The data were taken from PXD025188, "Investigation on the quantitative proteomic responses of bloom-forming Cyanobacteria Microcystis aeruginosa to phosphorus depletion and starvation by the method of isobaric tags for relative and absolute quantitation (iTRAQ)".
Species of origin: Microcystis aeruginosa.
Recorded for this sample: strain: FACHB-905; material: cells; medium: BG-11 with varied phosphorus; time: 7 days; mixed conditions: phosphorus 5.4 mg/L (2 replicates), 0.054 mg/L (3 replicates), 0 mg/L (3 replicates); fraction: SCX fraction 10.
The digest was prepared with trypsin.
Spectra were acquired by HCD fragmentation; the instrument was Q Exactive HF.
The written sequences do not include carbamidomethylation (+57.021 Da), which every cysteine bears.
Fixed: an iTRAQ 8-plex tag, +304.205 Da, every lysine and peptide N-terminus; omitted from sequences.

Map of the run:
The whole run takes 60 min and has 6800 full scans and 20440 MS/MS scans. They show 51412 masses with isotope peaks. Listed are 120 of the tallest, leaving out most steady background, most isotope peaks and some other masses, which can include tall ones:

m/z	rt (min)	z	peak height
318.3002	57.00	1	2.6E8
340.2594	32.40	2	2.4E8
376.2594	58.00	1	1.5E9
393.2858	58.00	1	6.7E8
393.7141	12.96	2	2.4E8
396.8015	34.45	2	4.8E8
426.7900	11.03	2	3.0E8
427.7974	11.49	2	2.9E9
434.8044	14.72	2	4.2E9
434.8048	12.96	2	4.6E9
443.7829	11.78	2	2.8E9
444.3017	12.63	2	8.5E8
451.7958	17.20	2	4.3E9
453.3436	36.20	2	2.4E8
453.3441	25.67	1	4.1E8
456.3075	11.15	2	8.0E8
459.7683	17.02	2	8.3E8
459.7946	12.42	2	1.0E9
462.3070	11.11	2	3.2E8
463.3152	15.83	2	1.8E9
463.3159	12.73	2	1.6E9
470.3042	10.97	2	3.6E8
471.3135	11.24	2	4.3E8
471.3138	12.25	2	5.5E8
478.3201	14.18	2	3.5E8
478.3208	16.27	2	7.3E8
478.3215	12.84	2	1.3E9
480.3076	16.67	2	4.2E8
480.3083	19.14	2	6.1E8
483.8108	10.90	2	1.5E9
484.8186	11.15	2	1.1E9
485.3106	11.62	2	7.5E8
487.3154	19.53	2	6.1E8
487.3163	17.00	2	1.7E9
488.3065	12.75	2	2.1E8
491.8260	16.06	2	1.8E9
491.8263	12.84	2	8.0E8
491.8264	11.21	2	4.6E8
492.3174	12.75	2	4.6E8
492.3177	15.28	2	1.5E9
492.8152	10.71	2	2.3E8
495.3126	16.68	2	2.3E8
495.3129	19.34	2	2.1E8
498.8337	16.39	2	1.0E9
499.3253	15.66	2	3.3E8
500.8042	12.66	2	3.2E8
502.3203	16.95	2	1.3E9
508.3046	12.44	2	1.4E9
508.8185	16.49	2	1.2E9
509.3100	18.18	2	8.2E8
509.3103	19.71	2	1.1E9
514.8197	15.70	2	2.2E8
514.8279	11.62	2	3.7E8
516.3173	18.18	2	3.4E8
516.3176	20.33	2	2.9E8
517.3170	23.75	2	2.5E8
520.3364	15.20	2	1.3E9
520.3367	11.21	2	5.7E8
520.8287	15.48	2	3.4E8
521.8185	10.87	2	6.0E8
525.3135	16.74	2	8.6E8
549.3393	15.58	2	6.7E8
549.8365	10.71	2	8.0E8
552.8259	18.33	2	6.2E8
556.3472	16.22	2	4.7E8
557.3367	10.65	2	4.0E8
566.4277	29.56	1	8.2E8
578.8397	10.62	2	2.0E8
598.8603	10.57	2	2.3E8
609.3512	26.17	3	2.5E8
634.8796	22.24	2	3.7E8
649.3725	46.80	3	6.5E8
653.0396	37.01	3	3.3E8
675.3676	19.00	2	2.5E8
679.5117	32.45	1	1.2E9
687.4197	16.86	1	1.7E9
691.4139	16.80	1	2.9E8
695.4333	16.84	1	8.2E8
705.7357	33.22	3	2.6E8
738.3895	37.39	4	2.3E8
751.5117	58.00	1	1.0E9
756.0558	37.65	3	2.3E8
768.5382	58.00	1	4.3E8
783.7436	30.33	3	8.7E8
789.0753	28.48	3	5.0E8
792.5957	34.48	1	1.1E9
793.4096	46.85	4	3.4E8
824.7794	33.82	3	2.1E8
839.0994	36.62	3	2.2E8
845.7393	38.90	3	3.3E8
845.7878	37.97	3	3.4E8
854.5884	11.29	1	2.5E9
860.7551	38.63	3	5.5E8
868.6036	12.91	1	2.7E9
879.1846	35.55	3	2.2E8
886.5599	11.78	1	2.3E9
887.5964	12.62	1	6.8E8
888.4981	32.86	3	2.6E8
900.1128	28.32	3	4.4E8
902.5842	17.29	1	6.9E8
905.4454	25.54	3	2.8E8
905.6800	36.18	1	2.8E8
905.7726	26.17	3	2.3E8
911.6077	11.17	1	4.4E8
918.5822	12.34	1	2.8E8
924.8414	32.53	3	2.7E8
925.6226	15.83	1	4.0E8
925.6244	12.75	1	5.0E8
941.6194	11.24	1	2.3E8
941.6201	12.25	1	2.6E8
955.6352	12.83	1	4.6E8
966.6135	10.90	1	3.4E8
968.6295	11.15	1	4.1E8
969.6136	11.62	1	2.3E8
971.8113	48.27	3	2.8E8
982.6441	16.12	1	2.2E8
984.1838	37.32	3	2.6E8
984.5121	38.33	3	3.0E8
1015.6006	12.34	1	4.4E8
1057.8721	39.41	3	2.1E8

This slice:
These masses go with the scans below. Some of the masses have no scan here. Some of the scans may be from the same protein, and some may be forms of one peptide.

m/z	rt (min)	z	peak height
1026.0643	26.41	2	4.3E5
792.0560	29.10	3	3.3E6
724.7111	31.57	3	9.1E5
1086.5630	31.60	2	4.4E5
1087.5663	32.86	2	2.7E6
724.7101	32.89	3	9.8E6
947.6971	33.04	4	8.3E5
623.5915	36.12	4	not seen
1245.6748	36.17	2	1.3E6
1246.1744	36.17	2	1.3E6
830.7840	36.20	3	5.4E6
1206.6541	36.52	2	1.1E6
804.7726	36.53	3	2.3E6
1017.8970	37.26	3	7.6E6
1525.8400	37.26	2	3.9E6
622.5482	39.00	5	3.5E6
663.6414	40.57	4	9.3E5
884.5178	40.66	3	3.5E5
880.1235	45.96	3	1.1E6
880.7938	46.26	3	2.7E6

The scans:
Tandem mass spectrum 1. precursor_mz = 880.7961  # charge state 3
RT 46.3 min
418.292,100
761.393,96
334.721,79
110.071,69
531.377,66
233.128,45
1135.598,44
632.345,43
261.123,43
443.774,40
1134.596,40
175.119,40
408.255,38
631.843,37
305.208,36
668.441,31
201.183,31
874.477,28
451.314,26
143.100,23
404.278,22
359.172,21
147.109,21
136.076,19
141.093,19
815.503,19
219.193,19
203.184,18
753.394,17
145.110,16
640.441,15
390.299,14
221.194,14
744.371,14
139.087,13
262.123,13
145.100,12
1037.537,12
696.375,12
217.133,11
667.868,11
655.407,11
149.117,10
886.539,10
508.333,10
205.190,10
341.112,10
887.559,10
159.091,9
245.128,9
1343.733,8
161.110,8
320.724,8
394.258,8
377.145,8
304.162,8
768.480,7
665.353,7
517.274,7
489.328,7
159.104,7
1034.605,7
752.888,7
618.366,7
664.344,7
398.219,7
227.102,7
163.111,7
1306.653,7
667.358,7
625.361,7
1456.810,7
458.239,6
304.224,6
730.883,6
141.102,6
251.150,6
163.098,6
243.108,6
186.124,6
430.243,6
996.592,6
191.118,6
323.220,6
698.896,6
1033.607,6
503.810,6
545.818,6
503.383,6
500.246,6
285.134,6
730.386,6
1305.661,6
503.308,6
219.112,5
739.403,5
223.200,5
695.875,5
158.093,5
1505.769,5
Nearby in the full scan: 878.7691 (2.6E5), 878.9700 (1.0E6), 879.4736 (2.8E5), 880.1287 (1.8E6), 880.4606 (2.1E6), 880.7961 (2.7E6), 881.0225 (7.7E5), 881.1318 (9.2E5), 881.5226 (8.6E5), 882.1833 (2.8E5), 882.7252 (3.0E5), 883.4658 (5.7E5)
Explained peaks: 418.292 is b1, 761.393 is y6, 334.721 is b3++, 110.071 is H immonium, 531.377 is b2, 233.128 is int(PY-CO), 1135.598 is y9 M+1, 632.345 is b9++ M+1, 261.123 is int(PY), 443.774 is b5++, 1134.596 is y9, 175.119 is y1, 408.255 is b4++, 631.843 is b9++, 668.441 is b3, 874.477 is y7, 359.172 is int(PFN), 136.076 is Y immonium, 815.503 is b4, 753.394 is b12++ M+1, 640.441 is a3, 390.299 is a1, 744.371 is y6-NH3, 1037.537 is y8, 696.375 is b11++ M+1, 217.133 is int(PF-CO), 886.539 is b5, 245.128 is int(PF), 377.145 is int(FGGD), 304.162 is y2, 665.353 is y5 M+1, 517.274 is y4, 1034.605 is b6 M+1, 752.888 is b12++, 664.344 is y5, 398.219 is int(LHF), 1306.653 is y11 M+1, 667.358 is b10++, 458.239 is int(PFNV), 251.150 is int(LH), 243.108 is int(AGN), 191.118 is int(FA-CO), 1033.607 is b6, 545.818 is b7++, 503.383 is a2, 500.246 is y4-NH3, 285.134 is int(HF), 1305.661 is y11, 219.112 is int(FA), 695.875 is b11++, 158.093 is y1-NH3
ID: ILHFAFGGDAGNPYLPFNVER isolated at M+2
Estimated confidence: highly likely, 90%
Next best: ILHFAFGGDAGN[+0.9840]PYLPFNVER isolated at M+1 [less likely, 10%]
Protein: 4-alpha-glucanotransferase (MAE_54130, B0JGG9)

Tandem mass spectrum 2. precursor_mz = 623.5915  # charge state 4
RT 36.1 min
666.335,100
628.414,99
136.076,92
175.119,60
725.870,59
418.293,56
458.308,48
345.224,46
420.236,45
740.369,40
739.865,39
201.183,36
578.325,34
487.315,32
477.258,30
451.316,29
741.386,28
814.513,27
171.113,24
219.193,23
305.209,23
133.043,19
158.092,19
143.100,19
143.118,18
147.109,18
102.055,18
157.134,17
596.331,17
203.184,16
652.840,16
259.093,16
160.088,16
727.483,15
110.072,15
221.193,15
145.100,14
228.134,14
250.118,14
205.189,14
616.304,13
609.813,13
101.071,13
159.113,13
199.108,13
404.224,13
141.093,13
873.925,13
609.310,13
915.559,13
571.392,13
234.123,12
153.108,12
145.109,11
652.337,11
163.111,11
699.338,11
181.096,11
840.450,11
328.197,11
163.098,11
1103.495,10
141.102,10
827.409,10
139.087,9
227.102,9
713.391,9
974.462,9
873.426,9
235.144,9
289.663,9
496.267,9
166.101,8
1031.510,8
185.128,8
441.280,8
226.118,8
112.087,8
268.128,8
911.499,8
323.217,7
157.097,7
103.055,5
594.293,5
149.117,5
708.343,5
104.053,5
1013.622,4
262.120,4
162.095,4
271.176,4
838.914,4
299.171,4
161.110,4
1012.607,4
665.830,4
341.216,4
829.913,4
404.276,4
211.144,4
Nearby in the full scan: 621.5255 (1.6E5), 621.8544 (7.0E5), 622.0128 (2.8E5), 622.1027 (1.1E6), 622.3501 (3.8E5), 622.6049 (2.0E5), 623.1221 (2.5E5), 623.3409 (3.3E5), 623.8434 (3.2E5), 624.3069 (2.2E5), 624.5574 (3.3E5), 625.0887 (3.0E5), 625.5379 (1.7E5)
Explained peaks: 666.335 is b9++, 628.414 is y6, 175.119 is y1, 458.308 is y4, 345.224 is y3, 420.236 is b1, 740.369 is b10++ M+1, 739.865 is b10++, 477.258 is b2, 814.513 is y8, 158.092 is y1-NH3, 102.055 is E immonium, 596.331 is a3, 727.483 is y7, 609.813 is b8++ M+1, 873.925 is b13-NH3++, 609.310 is b8++, 915.559 is y9, 571.392 is y5, 328.197 is y3-NH3, 873.426 is b13-H2O++, 496.267 is b6++, 441.280 is y4-NH3, 112.087 is R-NH3 immonium, 708.343 is int(PNRPEN), 271.176 is y2-NH3, 838.914 is b12++, 1012.607 is y10, 341.216 is int(GLIG), 829.913 is b12-H2O++
ID: DGFPNRPENFPTSVGLIGLR isolated at M+1
Estimated confidence: almost certain, 99%
Protein: CyrO (MAE_19050, B0JWP7)

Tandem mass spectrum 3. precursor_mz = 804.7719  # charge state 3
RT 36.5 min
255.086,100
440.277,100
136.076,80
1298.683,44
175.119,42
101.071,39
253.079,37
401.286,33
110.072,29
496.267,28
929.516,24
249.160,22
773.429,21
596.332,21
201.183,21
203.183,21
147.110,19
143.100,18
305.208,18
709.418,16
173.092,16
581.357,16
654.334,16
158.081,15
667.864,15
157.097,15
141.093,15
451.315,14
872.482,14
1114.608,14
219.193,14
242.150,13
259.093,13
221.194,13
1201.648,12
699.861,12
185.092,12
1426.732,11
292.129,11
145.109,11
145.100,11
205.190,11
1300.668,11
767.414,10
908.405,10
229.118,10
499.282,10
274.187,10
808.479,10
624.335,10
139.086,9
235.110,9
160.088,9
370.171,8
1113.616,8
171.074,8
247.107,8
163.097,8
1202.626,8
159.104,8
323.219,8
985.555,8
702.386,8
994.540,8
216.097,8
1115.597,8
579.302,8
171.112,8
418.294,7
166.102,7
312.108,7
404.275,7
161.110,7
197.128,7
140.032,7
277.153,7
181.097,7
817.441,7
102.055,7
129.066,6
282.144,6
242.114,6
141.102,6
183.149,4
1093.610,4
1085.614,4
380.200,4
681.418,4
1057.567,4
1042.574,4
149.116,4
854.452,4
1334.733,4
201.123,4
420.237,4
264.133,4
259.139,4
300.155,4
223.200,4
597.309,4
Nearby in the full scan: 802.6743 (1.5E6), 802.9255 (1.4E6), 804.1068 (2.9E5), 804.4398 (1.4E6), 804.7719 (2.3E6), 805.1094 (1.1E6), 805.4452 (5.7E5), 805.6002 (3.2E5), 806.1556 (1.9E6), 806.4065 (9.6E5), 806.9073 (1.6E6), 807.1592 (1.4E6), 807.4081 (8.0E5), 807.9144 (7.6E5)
Explained peaks: 136.076 is Y immonium, 1298.683 is y12, 175.119 is y1, 101.071 is Q immonium, 401.286 is y3, 929.516 is y8, 773.429 is y6, 709.418 is b3, 581.357 is b2, 872.482 is b4, 1114.608 is y10, 242.150 is int(LGA), 1201.648 is y11, 1426.732 is y14, 499.282 is y4-NH3, 370.171 is int(PSGQ), 1113.616 is b7, 985.555 is b5, 702.386 is y5, 418.294 is b1, 242.114 is int(PSG), 681.418 is a3, 1057.567 is y9, 1042.574 is b6
ID: LYQYLGAPSGQGVAWDLIR isolated at M+1
Estimated confidence: almost certain, 99%
Protein: 4-alpha-glucanotransferase (MAE_54130, B0JGG9)

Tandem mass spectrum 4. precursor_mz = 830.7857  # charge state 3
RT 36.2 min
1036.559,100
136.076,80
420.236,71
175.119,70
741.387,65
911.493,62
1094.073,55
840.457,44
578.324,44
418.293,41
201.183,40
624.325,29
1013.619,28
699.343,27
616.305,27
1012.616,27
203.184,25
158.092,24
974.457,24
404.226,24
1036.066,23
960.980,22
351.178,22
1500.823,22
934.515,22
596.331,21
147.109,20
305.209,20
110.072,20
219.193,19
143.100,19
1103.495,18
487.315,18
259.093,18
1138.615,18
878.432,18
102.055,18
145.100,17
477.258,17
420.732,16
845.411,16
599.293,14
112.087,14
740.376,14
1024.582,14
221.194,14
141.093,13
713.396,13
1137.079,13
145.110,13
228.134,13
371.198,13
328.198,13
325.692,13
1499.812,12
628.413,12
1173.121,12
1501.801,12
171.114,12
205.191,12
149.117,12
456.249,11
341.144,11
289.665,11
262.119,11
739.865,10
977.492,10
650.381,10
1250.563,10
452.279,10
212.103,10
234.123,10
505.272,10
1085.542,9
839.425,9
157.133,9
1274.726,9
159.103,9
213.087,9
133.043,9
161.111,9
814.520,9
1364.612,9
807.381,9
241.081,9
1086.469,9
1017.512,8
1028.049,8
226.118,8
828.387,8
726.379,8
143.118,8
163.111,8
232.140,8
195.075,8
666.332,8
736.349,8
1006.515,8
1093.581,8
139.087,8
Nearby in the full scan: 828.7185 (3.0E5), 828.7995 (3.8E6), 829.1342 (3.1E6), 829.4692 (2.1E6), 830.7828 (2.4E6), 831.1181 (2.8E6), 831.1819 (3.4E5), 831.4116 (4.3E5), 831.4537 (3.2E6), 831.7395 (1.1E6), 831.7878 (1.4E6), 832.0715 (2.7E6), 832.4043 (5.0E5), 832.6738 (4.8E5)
Explained peaks: 420.236 is b1, 175.119 is y1, 624.325 is b3, 1013.619 is y10 M+1, 1012.616 is y10, 158.092 is y1-NH3, 1036.066 is y19++, 1500.823 is y14 M+1, 596.331 is a3, 305.209 is intact tag, 102.055 is E immonium, 477.258 is b2, 112.087 is R-NH3 immonium, 328.198 is y3-NH3, 1499.812 is y14, 628.413 is y6, 739.865 is b10++, 814.520 is y8, 666.332 is b9++
ID: DGFPNRPENFPTSVGLIGLR
Estimated confidence: highly likely, 90%
Protein: CyrO (MAE_19050, B0JWP7)

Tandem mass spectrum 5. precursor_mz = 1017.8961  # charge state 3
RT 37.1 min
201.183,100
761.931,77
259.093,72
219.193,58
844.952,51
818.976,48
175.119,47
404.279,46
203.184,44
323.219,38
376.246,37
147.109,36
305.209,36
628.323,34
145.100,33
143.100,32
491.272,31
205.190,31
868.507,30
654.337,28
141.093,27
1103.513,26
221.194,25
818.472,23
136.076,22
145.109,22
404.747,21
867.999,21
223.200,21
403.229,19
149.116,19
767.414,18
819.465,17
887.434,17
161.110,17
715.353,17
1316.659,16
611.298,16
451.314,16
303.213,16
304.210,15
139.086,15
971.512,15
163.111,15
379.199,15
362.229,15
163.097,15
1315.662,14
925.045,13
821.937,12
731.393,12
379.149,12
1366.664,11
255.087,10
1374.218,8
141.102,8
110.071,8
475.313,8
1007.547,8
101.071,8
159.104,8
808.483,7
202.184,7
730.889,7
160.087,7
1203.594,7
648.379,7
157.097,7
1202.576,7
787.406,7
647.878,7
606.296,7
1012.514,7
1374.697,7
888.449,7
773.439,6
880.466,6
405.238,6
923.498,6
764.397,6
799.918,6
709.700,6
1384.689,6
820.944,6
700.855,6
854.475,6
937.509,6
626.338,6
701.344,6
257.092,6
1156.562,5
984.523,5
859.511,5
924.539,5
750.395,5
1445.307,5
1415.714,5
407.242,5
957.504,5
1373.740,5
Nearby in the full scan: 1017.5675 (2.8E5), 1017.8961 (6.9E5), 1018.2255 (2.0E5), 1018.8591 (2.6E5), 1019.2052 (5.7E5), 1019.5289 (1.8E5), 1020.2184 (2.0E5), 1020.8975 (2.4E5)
Explained peaks: 761.931 is b8++, 818.976 is b9++ M+1, 175.119 is y1, 404.279 is b1, 305.209 is intact tag, 628.323 is y5, 868.507 is b10++ M+1, 1103.513 is y10, 818.472 is b9++, 867.999 is b10++, 887.434 is y8, 715.353 is y6, 1316.659 is y12 M+1, 611.298 is y5-NH3, 1315.662 is y12, 925.045 is b11++ M+1, 821.937 is y15++, 475.313 is b2, 648.379 is b6++ M+1, 1202.576 is y11, 647.878 is b6++, 924.539 is b11++
ID: VAEEKELDLVLVSETASPPVCR isolated at M+2
Estimated confidence: almost certain, 99%
Protein: Translation initiation factor IF-3 (infC, B0JKQ1)

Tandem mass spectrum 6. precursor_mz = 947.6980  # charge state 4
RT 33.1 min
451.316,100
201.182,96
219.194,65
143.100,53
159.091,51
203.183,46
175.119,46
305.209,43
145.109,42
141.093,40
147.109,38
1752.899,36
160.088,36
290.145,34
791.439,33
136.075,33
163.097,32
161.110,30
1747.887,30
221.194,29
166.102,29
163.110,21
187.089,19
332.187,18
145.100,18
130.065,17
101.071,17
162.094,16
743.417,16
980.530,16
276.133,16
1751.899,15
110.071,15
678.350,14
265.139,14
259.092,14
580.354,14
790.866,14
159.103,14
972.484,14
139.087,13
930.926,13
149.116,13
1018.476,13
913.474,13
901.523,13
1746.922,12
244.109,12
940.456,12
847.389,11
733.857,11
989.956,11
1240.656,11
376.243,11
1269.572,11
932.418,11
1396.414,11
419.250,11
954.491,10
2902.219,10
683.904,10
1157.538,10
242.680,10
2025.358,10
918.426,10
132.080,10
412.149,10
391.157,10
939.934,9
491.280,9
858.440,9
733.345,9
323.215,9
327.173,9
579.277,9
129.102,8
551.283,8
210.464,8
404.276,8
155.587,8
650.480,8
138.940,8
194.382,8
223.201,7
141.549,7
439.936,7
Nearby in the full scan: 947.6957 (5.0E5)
Explained peaks: 451.316 is y1, 159.091 is W immonium, 305.209 is intact tag, 791.439 is b4, 136.075 is Y immonium, 101.071 is Q immonium, 743.417 is y3, 110.071 is H immonium, 678.350 is b3, 580.354 is y2, 972.484 is y5, 847.389 is b12++, 419.250 is b1, 954.491 is b5, 391.157 is int(FQD), 939.934 is b14-NH3++, 858.440 is y4, 733.345 is b10++, 579.277 is b2, 551.283 is a2
ID: NCVIYTGTHDNNTTVGWFQDNANDYEK isolated at M+3
Estimated confidence: about even, 55%
Next best: NCVIYTGTHDN[+0.9840]NTTVGWFQDNANDYEK isolated at M+2 [less likely, 15%]; NCVIYTGTHDNNTTVGWFQDN[+0.9840]ANDYEK isolated at M+2 [less likely, 10%]
Protein: 4-alpha-glucanotransferase (MAE_54130, B0JGG9)

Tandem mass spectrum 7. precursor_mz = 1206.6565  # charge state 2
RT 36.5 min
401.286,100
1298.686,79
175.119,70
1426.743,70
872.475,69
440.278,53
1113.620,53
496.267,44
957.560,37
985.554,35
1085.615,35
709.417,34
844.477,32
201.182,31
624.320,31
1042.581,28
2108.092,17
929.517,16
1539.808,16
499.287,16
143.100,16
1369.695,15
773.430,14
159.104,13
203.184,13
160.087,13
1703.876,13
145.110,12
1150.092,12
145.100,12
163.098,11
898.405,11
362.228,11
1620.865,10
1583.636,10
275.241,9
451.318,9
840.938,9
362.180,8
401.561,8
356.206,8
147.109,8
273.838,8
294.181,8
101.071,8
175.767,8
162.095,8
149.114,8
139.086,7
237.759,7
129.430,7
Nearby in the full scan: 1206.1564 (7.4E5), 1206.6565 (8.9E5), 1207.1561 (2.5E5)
Explained peaks: 401.286 is y3, 1298.686 is y12, 175.119 is y1, 1426.743 is y14, 872.475 is b4, 1113.620 is b7, 985.554 is b5, 709.417 is b3, 1042.581 is b6, 929.517 is y8, 1539.808 is b12, 499.287 is y4-NH3, 773.430 is y6, 1620.865 is b13-H2O, 101.071 is Q immonium
ID: LYQYLGAPSGQGVAWDLIR isolated at M+1
Estimated confidence: almost certain, 99%
Protein: 4-alpha-glucanotransferase (MAE_54130, B0JGG9)

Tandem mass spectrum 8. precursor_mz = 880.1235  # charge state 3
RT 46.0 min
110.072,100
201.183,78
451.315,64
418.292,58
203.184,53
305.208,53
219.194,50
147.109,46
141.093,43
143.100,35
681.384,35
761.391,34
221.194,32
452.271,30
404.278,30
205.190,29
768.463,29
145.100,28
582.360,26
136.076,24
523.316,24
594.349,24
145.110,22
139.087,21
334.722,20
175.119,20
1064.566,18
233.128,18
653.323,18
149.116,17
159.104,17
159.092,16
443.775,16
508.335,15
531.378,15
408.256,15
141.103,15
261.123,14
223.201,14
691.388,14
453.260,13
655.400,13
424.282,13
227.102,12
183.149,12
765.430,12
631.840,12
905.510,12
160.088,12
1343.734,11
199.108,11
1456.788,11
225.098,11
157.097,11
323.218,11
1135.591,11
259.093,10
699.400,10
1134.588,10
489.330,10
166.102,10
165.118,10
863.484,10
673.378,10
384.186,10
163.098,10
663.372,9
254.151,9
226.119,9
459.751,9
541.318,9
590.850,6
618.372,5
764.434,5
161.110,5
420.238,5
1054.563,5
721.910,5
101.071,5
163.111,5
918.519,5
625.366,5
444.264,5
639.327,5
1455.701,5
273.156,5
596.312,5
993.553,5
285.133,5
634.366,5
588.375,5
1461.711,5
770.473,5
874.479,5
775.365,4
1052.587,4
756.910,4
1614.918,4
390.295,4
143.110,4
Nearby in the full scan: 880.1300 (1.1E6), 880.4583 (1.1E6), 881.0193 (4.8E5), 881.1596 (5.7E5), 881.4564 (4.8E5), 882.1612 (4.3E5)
Explained peaks: 110.072 is H immonium, 418.292 is b1, 761.391 is y6, 136.076 is Y immonium, 334.722 is b3++, 175.119 is y1, 653.323 is y11++, 443.775 is b5++, 531.378 is b2, 408.256 is b4++, 631.840 is b9++, 1135.591 is y9 M+1, 1134.588 is y9, 874.479 is y7, 390.295 is a1
ID: ILHFAFGGDAGNPYLPFNVER
Estimated confidence: almost certain, 99%
Protein: 4-alpha-glucanotransferase (MAE_54130, B0JGG9)

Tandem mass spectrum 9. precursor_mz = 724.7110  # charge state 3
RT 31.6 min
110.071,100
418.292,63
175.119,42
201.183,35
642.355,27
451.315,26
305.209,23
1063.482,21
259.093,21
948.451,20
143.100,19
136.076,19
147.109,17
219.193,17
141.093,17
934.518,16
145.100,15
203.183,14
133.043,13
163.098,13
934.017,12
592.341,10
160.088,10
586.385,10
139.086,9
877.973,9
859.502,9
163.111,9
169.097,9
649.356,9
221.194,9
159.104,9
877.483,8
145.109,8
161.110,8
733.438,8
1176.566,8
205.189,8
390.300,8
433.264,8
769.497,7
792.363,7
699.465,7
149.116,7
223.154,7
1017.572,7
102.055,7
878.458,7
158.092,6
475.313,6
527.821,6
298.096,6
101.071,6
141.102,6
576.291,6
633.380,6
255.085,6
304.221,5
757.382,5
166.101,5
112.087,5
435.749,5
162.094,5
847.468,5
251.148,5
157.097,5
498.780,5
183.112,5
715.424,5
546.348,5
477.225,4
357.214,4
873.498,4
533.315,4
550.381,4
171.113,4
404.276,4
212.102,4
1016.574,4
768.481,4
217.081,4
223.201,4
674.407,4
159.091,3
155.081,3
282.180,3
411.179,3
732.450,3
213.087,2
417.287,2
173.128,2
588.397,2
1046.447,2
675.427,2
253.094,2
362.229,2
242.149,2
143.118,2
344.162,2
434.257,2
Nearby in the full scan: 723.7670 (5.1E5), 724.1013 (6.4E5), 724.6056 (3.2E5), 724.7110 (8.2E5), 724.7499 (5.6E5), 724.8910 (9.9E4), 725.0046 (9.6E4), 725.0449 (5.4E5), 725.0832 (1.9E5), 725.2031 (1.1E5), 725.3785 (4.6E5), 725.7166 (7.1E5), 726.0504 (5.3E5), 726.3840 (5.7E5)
Explained peaks: 110.071 is H immonium, 418.292 is b1, 175.119 is y1, 1063.482 is y10, 948.451 is y9, 133.043 is C(cam) immonium, 586.385 is b3, 859.502 is b5, 1176.566 is y11, 390.300 is a1, 792.363 is y7, 699.465 is b4, 102.055 is E immonium, 158.092 is y1-NH3, 576.291 is y5, 112.087 is R-NH3 immonium, 498.780 is b6++, 477.225 is y4, 282.180 is int(PAL), 411.179 is int(LCH), 1046.447 is y10-NH3, 242.149 is int(VAA), 344.162 is y6-H2O++
ID: IPALCHLDGVSEVAACR
Estimated confidence: almost certain, 99%
Protein: Diaphorase subunit of the bidirectional hydrogenase (hoxU, B0JIR1)

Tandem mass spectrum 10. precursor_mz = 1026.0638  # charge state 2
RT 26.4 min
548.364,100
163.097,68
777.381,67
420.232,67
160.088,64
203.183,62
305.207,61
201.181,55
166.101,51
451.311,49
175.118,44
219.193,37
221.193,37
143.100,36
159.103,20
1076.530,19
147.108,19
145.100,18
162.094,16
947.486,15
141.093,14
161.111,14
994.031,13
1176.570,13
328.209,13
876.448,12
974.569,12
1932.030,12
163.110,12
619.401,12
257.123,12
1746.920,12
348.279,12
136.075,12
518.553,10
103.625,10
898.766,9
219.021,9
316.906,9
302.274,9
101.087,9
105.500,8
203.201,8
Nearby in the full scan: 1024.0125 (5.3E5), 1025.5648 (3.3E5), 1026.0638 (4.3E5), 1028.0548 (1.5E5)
Explained peaks: 548.364 is y2, 777.381 is b4, 420.232 is b1, 305.207 is intact tag, 451.311 is y1, 1076.530 is b7, 947.486 is b6, 876.448 is b5, 974.569 is y6, 619.401 is y3
ID: DLQ[+0.9840]DVAEVQQAPK isolated at M+1
Estimated confidence: highly likely, 90%
Protein: Translation initiation factor IF-3 (infC, B0JKQ1)

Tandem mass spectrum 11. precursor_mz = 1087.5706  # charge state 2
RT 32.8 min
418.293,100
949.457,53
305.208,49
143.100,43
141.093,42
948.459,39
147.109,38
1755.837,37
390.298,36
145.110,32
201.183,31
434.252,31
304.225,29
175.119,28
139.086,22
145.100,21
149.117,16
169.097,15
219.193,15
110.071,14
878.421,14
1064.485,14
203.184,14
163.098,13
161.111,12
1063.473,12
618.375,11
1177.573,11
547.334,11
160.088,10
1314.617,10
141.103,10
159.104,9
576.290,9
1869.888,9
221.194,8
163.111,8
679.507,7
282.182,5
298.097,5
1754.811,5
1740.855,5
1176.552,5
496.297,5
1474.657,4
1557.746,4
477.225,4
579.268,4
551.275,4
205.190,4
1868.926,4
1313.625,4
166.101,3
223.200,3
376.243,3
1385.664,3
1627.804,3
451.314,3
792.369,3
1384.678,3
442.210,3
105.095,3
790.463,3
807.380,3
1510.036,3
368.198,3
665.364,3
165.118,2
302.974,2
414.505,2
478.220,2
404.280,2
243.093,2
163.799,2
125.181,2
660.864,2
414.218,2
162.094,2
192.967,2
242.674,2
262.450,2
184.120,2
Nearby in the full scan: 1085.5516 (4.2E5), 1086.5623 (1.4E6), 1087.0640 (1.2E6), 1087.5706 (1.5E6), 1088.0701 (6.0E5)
Explained peaks: 418.293 is b1, 949.457 is y9 M+1, 948.459 is y9, 390.298 is a1, 175.119 is y1, 110.071 is H immonium, 1064.485 is y10 M+1, 1063.473 is y10, 576.290 is y5, 282.182 is int(PAL), 1754.811 is y16, 1176.552 is y11, 477.225 is y4, 579.268 is int(PALCH), 1313.625 is y12, 792.369 is y7, 442.210 is int(PALC)
ID: IPALCHLDGVSEVAACR isolated at M+2
Estimated confidence: almost certain, 99%
Protein: Diaphorase subunit of the bidirectional hydrogenase (hoxU, B0JIR1)

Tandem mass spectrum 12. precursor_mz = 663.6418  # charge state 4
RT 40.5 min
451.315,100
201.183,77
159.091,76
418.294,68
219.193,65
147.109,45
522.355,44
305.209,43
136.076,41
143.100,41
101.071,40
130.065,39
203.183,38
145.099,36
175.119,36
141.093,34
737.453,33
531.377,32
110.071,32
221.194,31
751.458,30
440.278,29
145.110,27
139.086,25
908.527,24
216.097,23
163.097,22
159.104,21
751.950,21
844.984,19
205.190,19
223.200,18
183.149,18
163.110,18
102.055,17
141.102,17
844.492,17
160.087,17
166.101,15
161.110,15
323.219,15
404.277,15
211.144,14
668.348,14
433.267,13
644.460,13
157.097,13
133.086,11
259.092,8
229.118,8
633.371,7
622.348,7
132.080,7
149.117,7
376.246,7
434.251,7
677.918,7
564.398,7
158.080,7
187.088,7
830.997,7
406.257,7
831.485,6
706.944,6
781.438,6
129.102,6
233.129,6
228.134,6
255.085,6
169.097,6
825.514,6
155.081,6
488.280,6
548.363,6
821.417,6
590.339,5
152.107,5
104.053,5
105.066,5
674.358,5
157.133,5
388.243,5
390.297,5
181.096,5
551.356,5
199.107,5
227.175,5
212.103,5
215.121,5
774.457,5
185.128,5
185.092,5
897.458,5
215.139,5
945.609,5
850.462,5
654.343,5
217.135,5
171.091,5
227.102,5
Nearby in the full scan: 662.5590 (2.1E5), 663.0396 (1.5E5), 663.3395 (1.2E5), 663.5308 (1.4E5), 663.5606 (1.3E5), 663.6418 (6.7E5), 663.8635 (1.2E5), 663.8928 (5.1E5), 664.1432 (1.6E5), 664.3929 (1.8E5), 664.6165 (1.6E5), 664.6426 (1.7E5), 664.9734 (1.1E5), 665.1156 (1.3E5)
Explained peaks: 451.315 is y1, 159.091 is W immonium, 418.294 is b1, 522.355 is y2, 305.209 is intact tag, 101.071 is Q immonium, 737.453 is y4, 531.377 is b2, 751.458 is b10++, 908.527 is b12++, 844.492 is b11++, 644.460 is b3, 677.918 is b9++, 390.297 is a1
ID: IIIQLDRPTFWQVSQAK
Estimated confidence: almost certain, 99%
Protein: Phosphodiester glycosidase domain-containing protein (MAE_54360, B0JGJ2)

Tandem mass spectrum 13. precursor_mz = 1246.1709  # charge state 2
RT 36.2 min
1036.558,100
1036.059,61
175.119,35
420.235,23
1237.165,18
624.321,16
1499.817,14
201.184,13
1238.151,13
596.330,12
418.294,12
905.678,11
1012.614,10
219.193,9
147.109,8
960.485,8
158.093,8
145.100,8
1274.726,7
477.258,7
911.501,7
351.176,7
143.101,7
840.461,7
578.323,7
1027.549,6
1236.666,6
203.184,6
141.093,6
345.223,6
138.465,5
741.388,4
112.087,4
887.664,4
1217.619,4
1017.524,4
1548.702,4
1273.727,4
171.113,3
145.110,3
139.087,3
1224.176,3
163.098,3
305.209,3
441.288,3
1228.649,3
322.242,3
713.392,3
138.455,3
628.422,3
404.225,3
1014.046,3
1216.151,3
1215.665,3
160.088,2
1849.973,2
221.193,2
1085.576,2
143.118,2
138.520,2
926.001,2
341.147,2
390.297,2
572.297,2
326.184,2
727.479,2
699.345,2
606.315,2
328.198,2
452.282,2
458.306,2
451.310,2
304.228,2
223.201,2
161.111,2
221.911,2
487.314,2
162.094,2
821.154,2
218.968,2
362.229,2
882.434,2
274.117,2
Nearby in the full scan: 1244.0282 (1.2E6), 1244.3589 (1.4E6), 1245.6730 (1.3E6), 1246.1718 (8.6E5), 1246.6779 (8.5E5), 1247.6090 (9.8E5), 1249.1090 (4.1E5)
Explained peaks: 1036.558 is y19++ M+1, 1036.059 is y19++, 175.119 is y1, 420.235 is b1, 1237.165 is precursor-NH3++, 624.321 is b3, 1499.817 is y14, 596.330 is a3, 1012.614 is y10, 960.485 is b15++, 158.093 is y1-NH3, 1274.726 is y12 M+1, 477.258 is b2, 1027.549 is y19-NH3++, 1236.666 is precursor-H2O++, 345.223 is y3, 112.087 is R-NH3 immonium, 1217.619 is b8, 1273.727 is y12, 171.113 is int(GL), 441.288 is y4-NH3, 628.422 is y6, 1849.973 is y17-NH3, 143.118 is int(GL-CO), 341.147 is int(PEN), 727.479 is y7, 606.315 is b3-H2O, 328.198 is y3-NH3, 458.306 is y4, 882.434 is b13++
ID: DGFPNRPENFPTSVGLIGLR isolated at M+1
Estimated confidence: almost certain, 99%
Protein: CyrO (MAE_19050, B0JWP7)

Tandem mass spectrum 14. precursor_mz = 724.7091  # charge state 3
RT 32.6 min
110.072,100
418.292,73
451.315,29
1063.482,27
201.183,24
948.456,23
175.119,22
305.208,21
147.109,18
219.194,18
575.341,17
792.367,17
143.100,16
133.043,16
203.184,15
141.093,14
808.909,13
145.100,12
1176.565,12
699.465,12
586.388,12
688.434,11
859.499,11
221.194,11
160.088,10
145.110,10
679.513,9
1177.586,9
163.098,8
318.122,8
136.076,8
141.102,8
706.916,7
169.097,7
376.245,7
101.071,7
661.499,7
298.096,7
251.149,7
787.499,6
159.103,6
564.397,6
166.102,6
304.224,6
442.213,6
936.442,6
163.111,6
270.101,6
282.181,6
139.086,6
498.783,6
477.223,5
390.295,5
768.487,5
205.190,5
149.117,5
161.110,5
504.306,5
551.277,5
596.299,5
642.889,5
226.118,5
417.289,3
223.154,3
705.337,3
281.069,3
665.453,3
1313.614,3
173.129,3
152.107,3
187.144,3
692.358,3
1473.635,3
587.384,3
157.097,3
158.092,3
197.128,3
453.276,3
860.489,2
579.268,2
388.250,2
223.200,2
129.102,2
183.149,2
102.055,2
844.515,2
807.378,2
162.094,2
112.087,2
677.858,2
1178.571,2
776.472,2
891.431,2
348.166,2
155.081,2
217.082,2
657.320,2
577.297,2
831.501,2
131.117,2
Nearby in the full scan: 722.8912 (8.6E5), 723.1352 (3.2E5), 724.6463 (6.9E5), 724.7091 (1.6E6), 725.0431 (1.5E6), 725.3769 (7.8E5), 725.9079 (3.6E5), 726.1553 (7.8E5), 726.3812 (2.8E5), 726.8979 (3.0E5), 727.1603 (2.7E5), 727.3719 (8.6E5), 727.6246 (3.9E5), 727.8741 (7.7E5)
The same precursor as scan 9. Shared peaks include scan 9's b5, b6++, y1, y4, y7, y9, y10 and y11.
Explained peaks: 110.072 is H immonium, 418.292 is b1, 1063.482 is y10, 948.456 is y9, 175.119 is y1, 792.367 is y7, 133.043 is C(cam) immonium, 1176.565 is y11, 699.465 is b4, 586.388 is b3, 859.499 is b5, 318.122 is y2-NH3, 442.213 is int(PALC), 282.181 is int(PAL), 498.783 is b6++, 477.223 is y4, 390.295 is a1, 705.337 is y6, 1313.614 is y12, 692.358 is int(PALCHL), 1473.635 is y13, 158.092 is y1-NH3, 579.268 is int(PALCH), 102.055 is E immonium, 112.087 is R-NH3 immonium, 891.431 is y8, 657.320 is y12++, 831.501 is a5
ID: IPALCHLDGVSEVAACR
Estimated confidence: almost certain, 99%
Protein: Diaphorase subunit of the bidirectional hydrogenase (hoxU, B0JIR1)

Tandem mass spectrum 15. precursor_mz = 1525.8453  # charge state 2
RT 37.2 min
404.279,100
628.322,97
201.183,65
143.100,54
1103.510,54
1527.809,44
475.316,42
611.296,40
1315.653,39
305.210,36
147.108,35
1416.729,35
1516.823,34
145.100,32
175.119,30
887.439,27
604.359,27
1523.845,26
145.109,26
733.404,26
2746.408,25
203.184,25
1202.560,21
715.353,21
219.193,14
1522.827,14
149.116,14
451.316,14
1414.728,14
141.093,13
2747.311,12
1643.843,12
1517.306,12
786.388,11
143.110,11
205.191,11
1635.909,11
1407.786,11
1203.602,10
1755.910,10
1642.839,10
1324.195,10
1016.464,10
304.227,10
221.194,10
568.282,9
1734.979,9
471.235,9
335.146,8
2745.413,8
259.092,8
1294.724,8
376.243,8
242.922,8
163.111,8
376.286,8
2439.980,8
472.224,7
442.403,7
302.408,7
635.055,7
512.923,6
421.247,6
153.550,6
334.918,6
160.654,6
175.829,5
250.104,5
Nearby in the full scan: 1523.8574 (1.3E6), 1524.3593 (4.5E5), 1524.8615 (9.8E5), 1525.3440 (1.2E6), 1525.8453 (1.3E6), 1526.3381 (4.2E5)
Explained peaks: 404.279 is b1, 628.322 is y5, 1103.510 is y10, 1527.809 is y14, 475.316 is b2, 611.296 is y5-NH3, 1315.653 is y12, 305.210 is intact tag, 1516.823 is precursor-NH3++, 175.119 is y1, 887.439 is y8, 604.359 is b3, 733.404 is b4, 1202.560 is y11, 715.353 is y6, 1522.827 is b8, 1414.728 is y13, 1643.843 is y15 M+1, 786.388 is y7, 1635.909 is b9, 1755.910 is y16, 1642.839 is y15, 1016.464 is y9, 1734.979 is b10, 335.146 is y2, 259.092 is int(EE), 1294.724 is b6, 376.286 is a1
ID: VAEEKELDLVLVSETASPPVCR isolated at M+1
Estimated confidence: almost certain, 99%
Protein: Translation initiation factor IF-3 (infC, B0JKQ1)

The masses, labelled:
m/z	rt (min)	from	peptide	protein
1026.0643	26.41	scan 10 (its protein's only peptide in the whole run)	DLQ[+0.9840]DVAEVQQAPK isolated at M+1	infC (rests on one peptide)
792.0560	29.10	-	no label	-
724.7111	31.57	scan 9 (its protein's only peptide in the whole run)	IPALCHLDGVSEVAACR	hoxU (rests on one peptide)
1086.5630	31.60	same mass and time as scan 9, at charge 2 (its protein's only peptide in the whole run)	IPALCHLDGVSEVAACR	hoxU (rests on one peptide)
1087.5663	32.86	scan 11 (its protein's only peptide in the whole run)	IPALCHLDGVSEVAACR isolated at M+2	hoxU (rests on one peptide)
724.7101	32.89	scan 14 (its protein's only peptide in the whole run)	IPALCHLDGVSEVAACR	hoxU (rests on one peptide)
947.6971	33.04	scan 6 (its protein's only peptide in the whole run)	NCVIYTGTHDNNTTVGWFQDNANDYEK isolated at M+3 (uncertain)	4-alpha-glucanotransferase (B0JGG9) (rests on one peptide)
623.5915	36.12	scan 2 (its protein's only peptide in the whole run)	DGFPNRPENFPTSVGLIGLR isolated at M+1	CyrO (B0JWP7) (rests on one peptide)
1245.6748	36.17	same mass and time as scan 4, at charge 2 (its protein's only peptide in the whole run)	DGFPNRPENFPTSVGLIGLR	CyrO (B0JWP7) (rests on one peptide)
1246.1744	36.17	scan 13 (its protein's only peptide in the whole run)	DGFPNRPENFPTSVGLIGLR isolated at M+1	CyrO (B0JWP7) (rests on one peptide)
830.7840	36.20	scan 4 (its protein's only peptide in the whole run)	DGFPNRPENFPTSVGLIGLR	CyrO (B0JWP7) (rests on one peptide)
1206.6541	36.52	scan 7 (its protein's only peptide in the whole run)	LYQYLGAPSGQGVAWDLIR isolated at M+1	4-alpha-glucanotransferase (B0JGG9) (rests on one peptide)
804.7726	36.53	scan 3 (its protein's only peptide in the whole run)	LYQYLGAPSGQGVAWDLIR isolated at M+1	4-alpha-glucanotransferase (B0JGG9) (rests on one peptide)
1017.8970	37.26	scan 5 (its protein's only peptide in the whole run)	VAEEKELDLVLVSETASPPVCR isolated at M+2	infC (rests on one peptide)
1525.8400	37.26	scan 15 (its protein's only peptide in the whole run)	VAEEKELDLVLVSETASPPVCR isolated at M+1	infC (rests on one peptide)
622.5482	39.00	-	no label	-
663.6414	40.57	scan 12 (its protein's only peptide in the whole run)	IIIQLDRPTFWQVSQAK	Phosphodiester glycosidase domain-containing protein (B0JGJ2) (rests on one peptide)
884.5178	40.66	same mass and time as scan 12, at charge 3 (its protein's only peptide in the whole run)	IIIQLDRPTFWQVSQAK	Phosphodiester glycosidase domain-containing protein (B0JGJ2) (rests on one peptide)
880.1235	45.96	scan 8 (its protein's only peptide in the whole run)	ILHFAFGGDAGNPYLPFNVER	4-alpha-glucanotransferase (B0JGG9) (rests on one peptide)
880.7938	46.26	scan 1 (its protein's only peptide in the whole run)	ILHFAFGGDAGNPYLPFNVER isolated at M+2	4-alpha-glucanotransferase (B0JGG9) (rests on one peptide)

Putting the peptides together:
- Scans 1, 3, 6, 7 and 8: 3 peptides of 4-alpha-glucanotransferase (MAE_54130, B0JGG9). These scans cover residues 368-415 and 418-436 of its 500 residues.
- Scans 5, 10 and 15: 2 peptides of Translation initiation factor IF-3 (infC, B0JKQ1). These scans cover residues 44-65 and 150-162 of its 176 residues.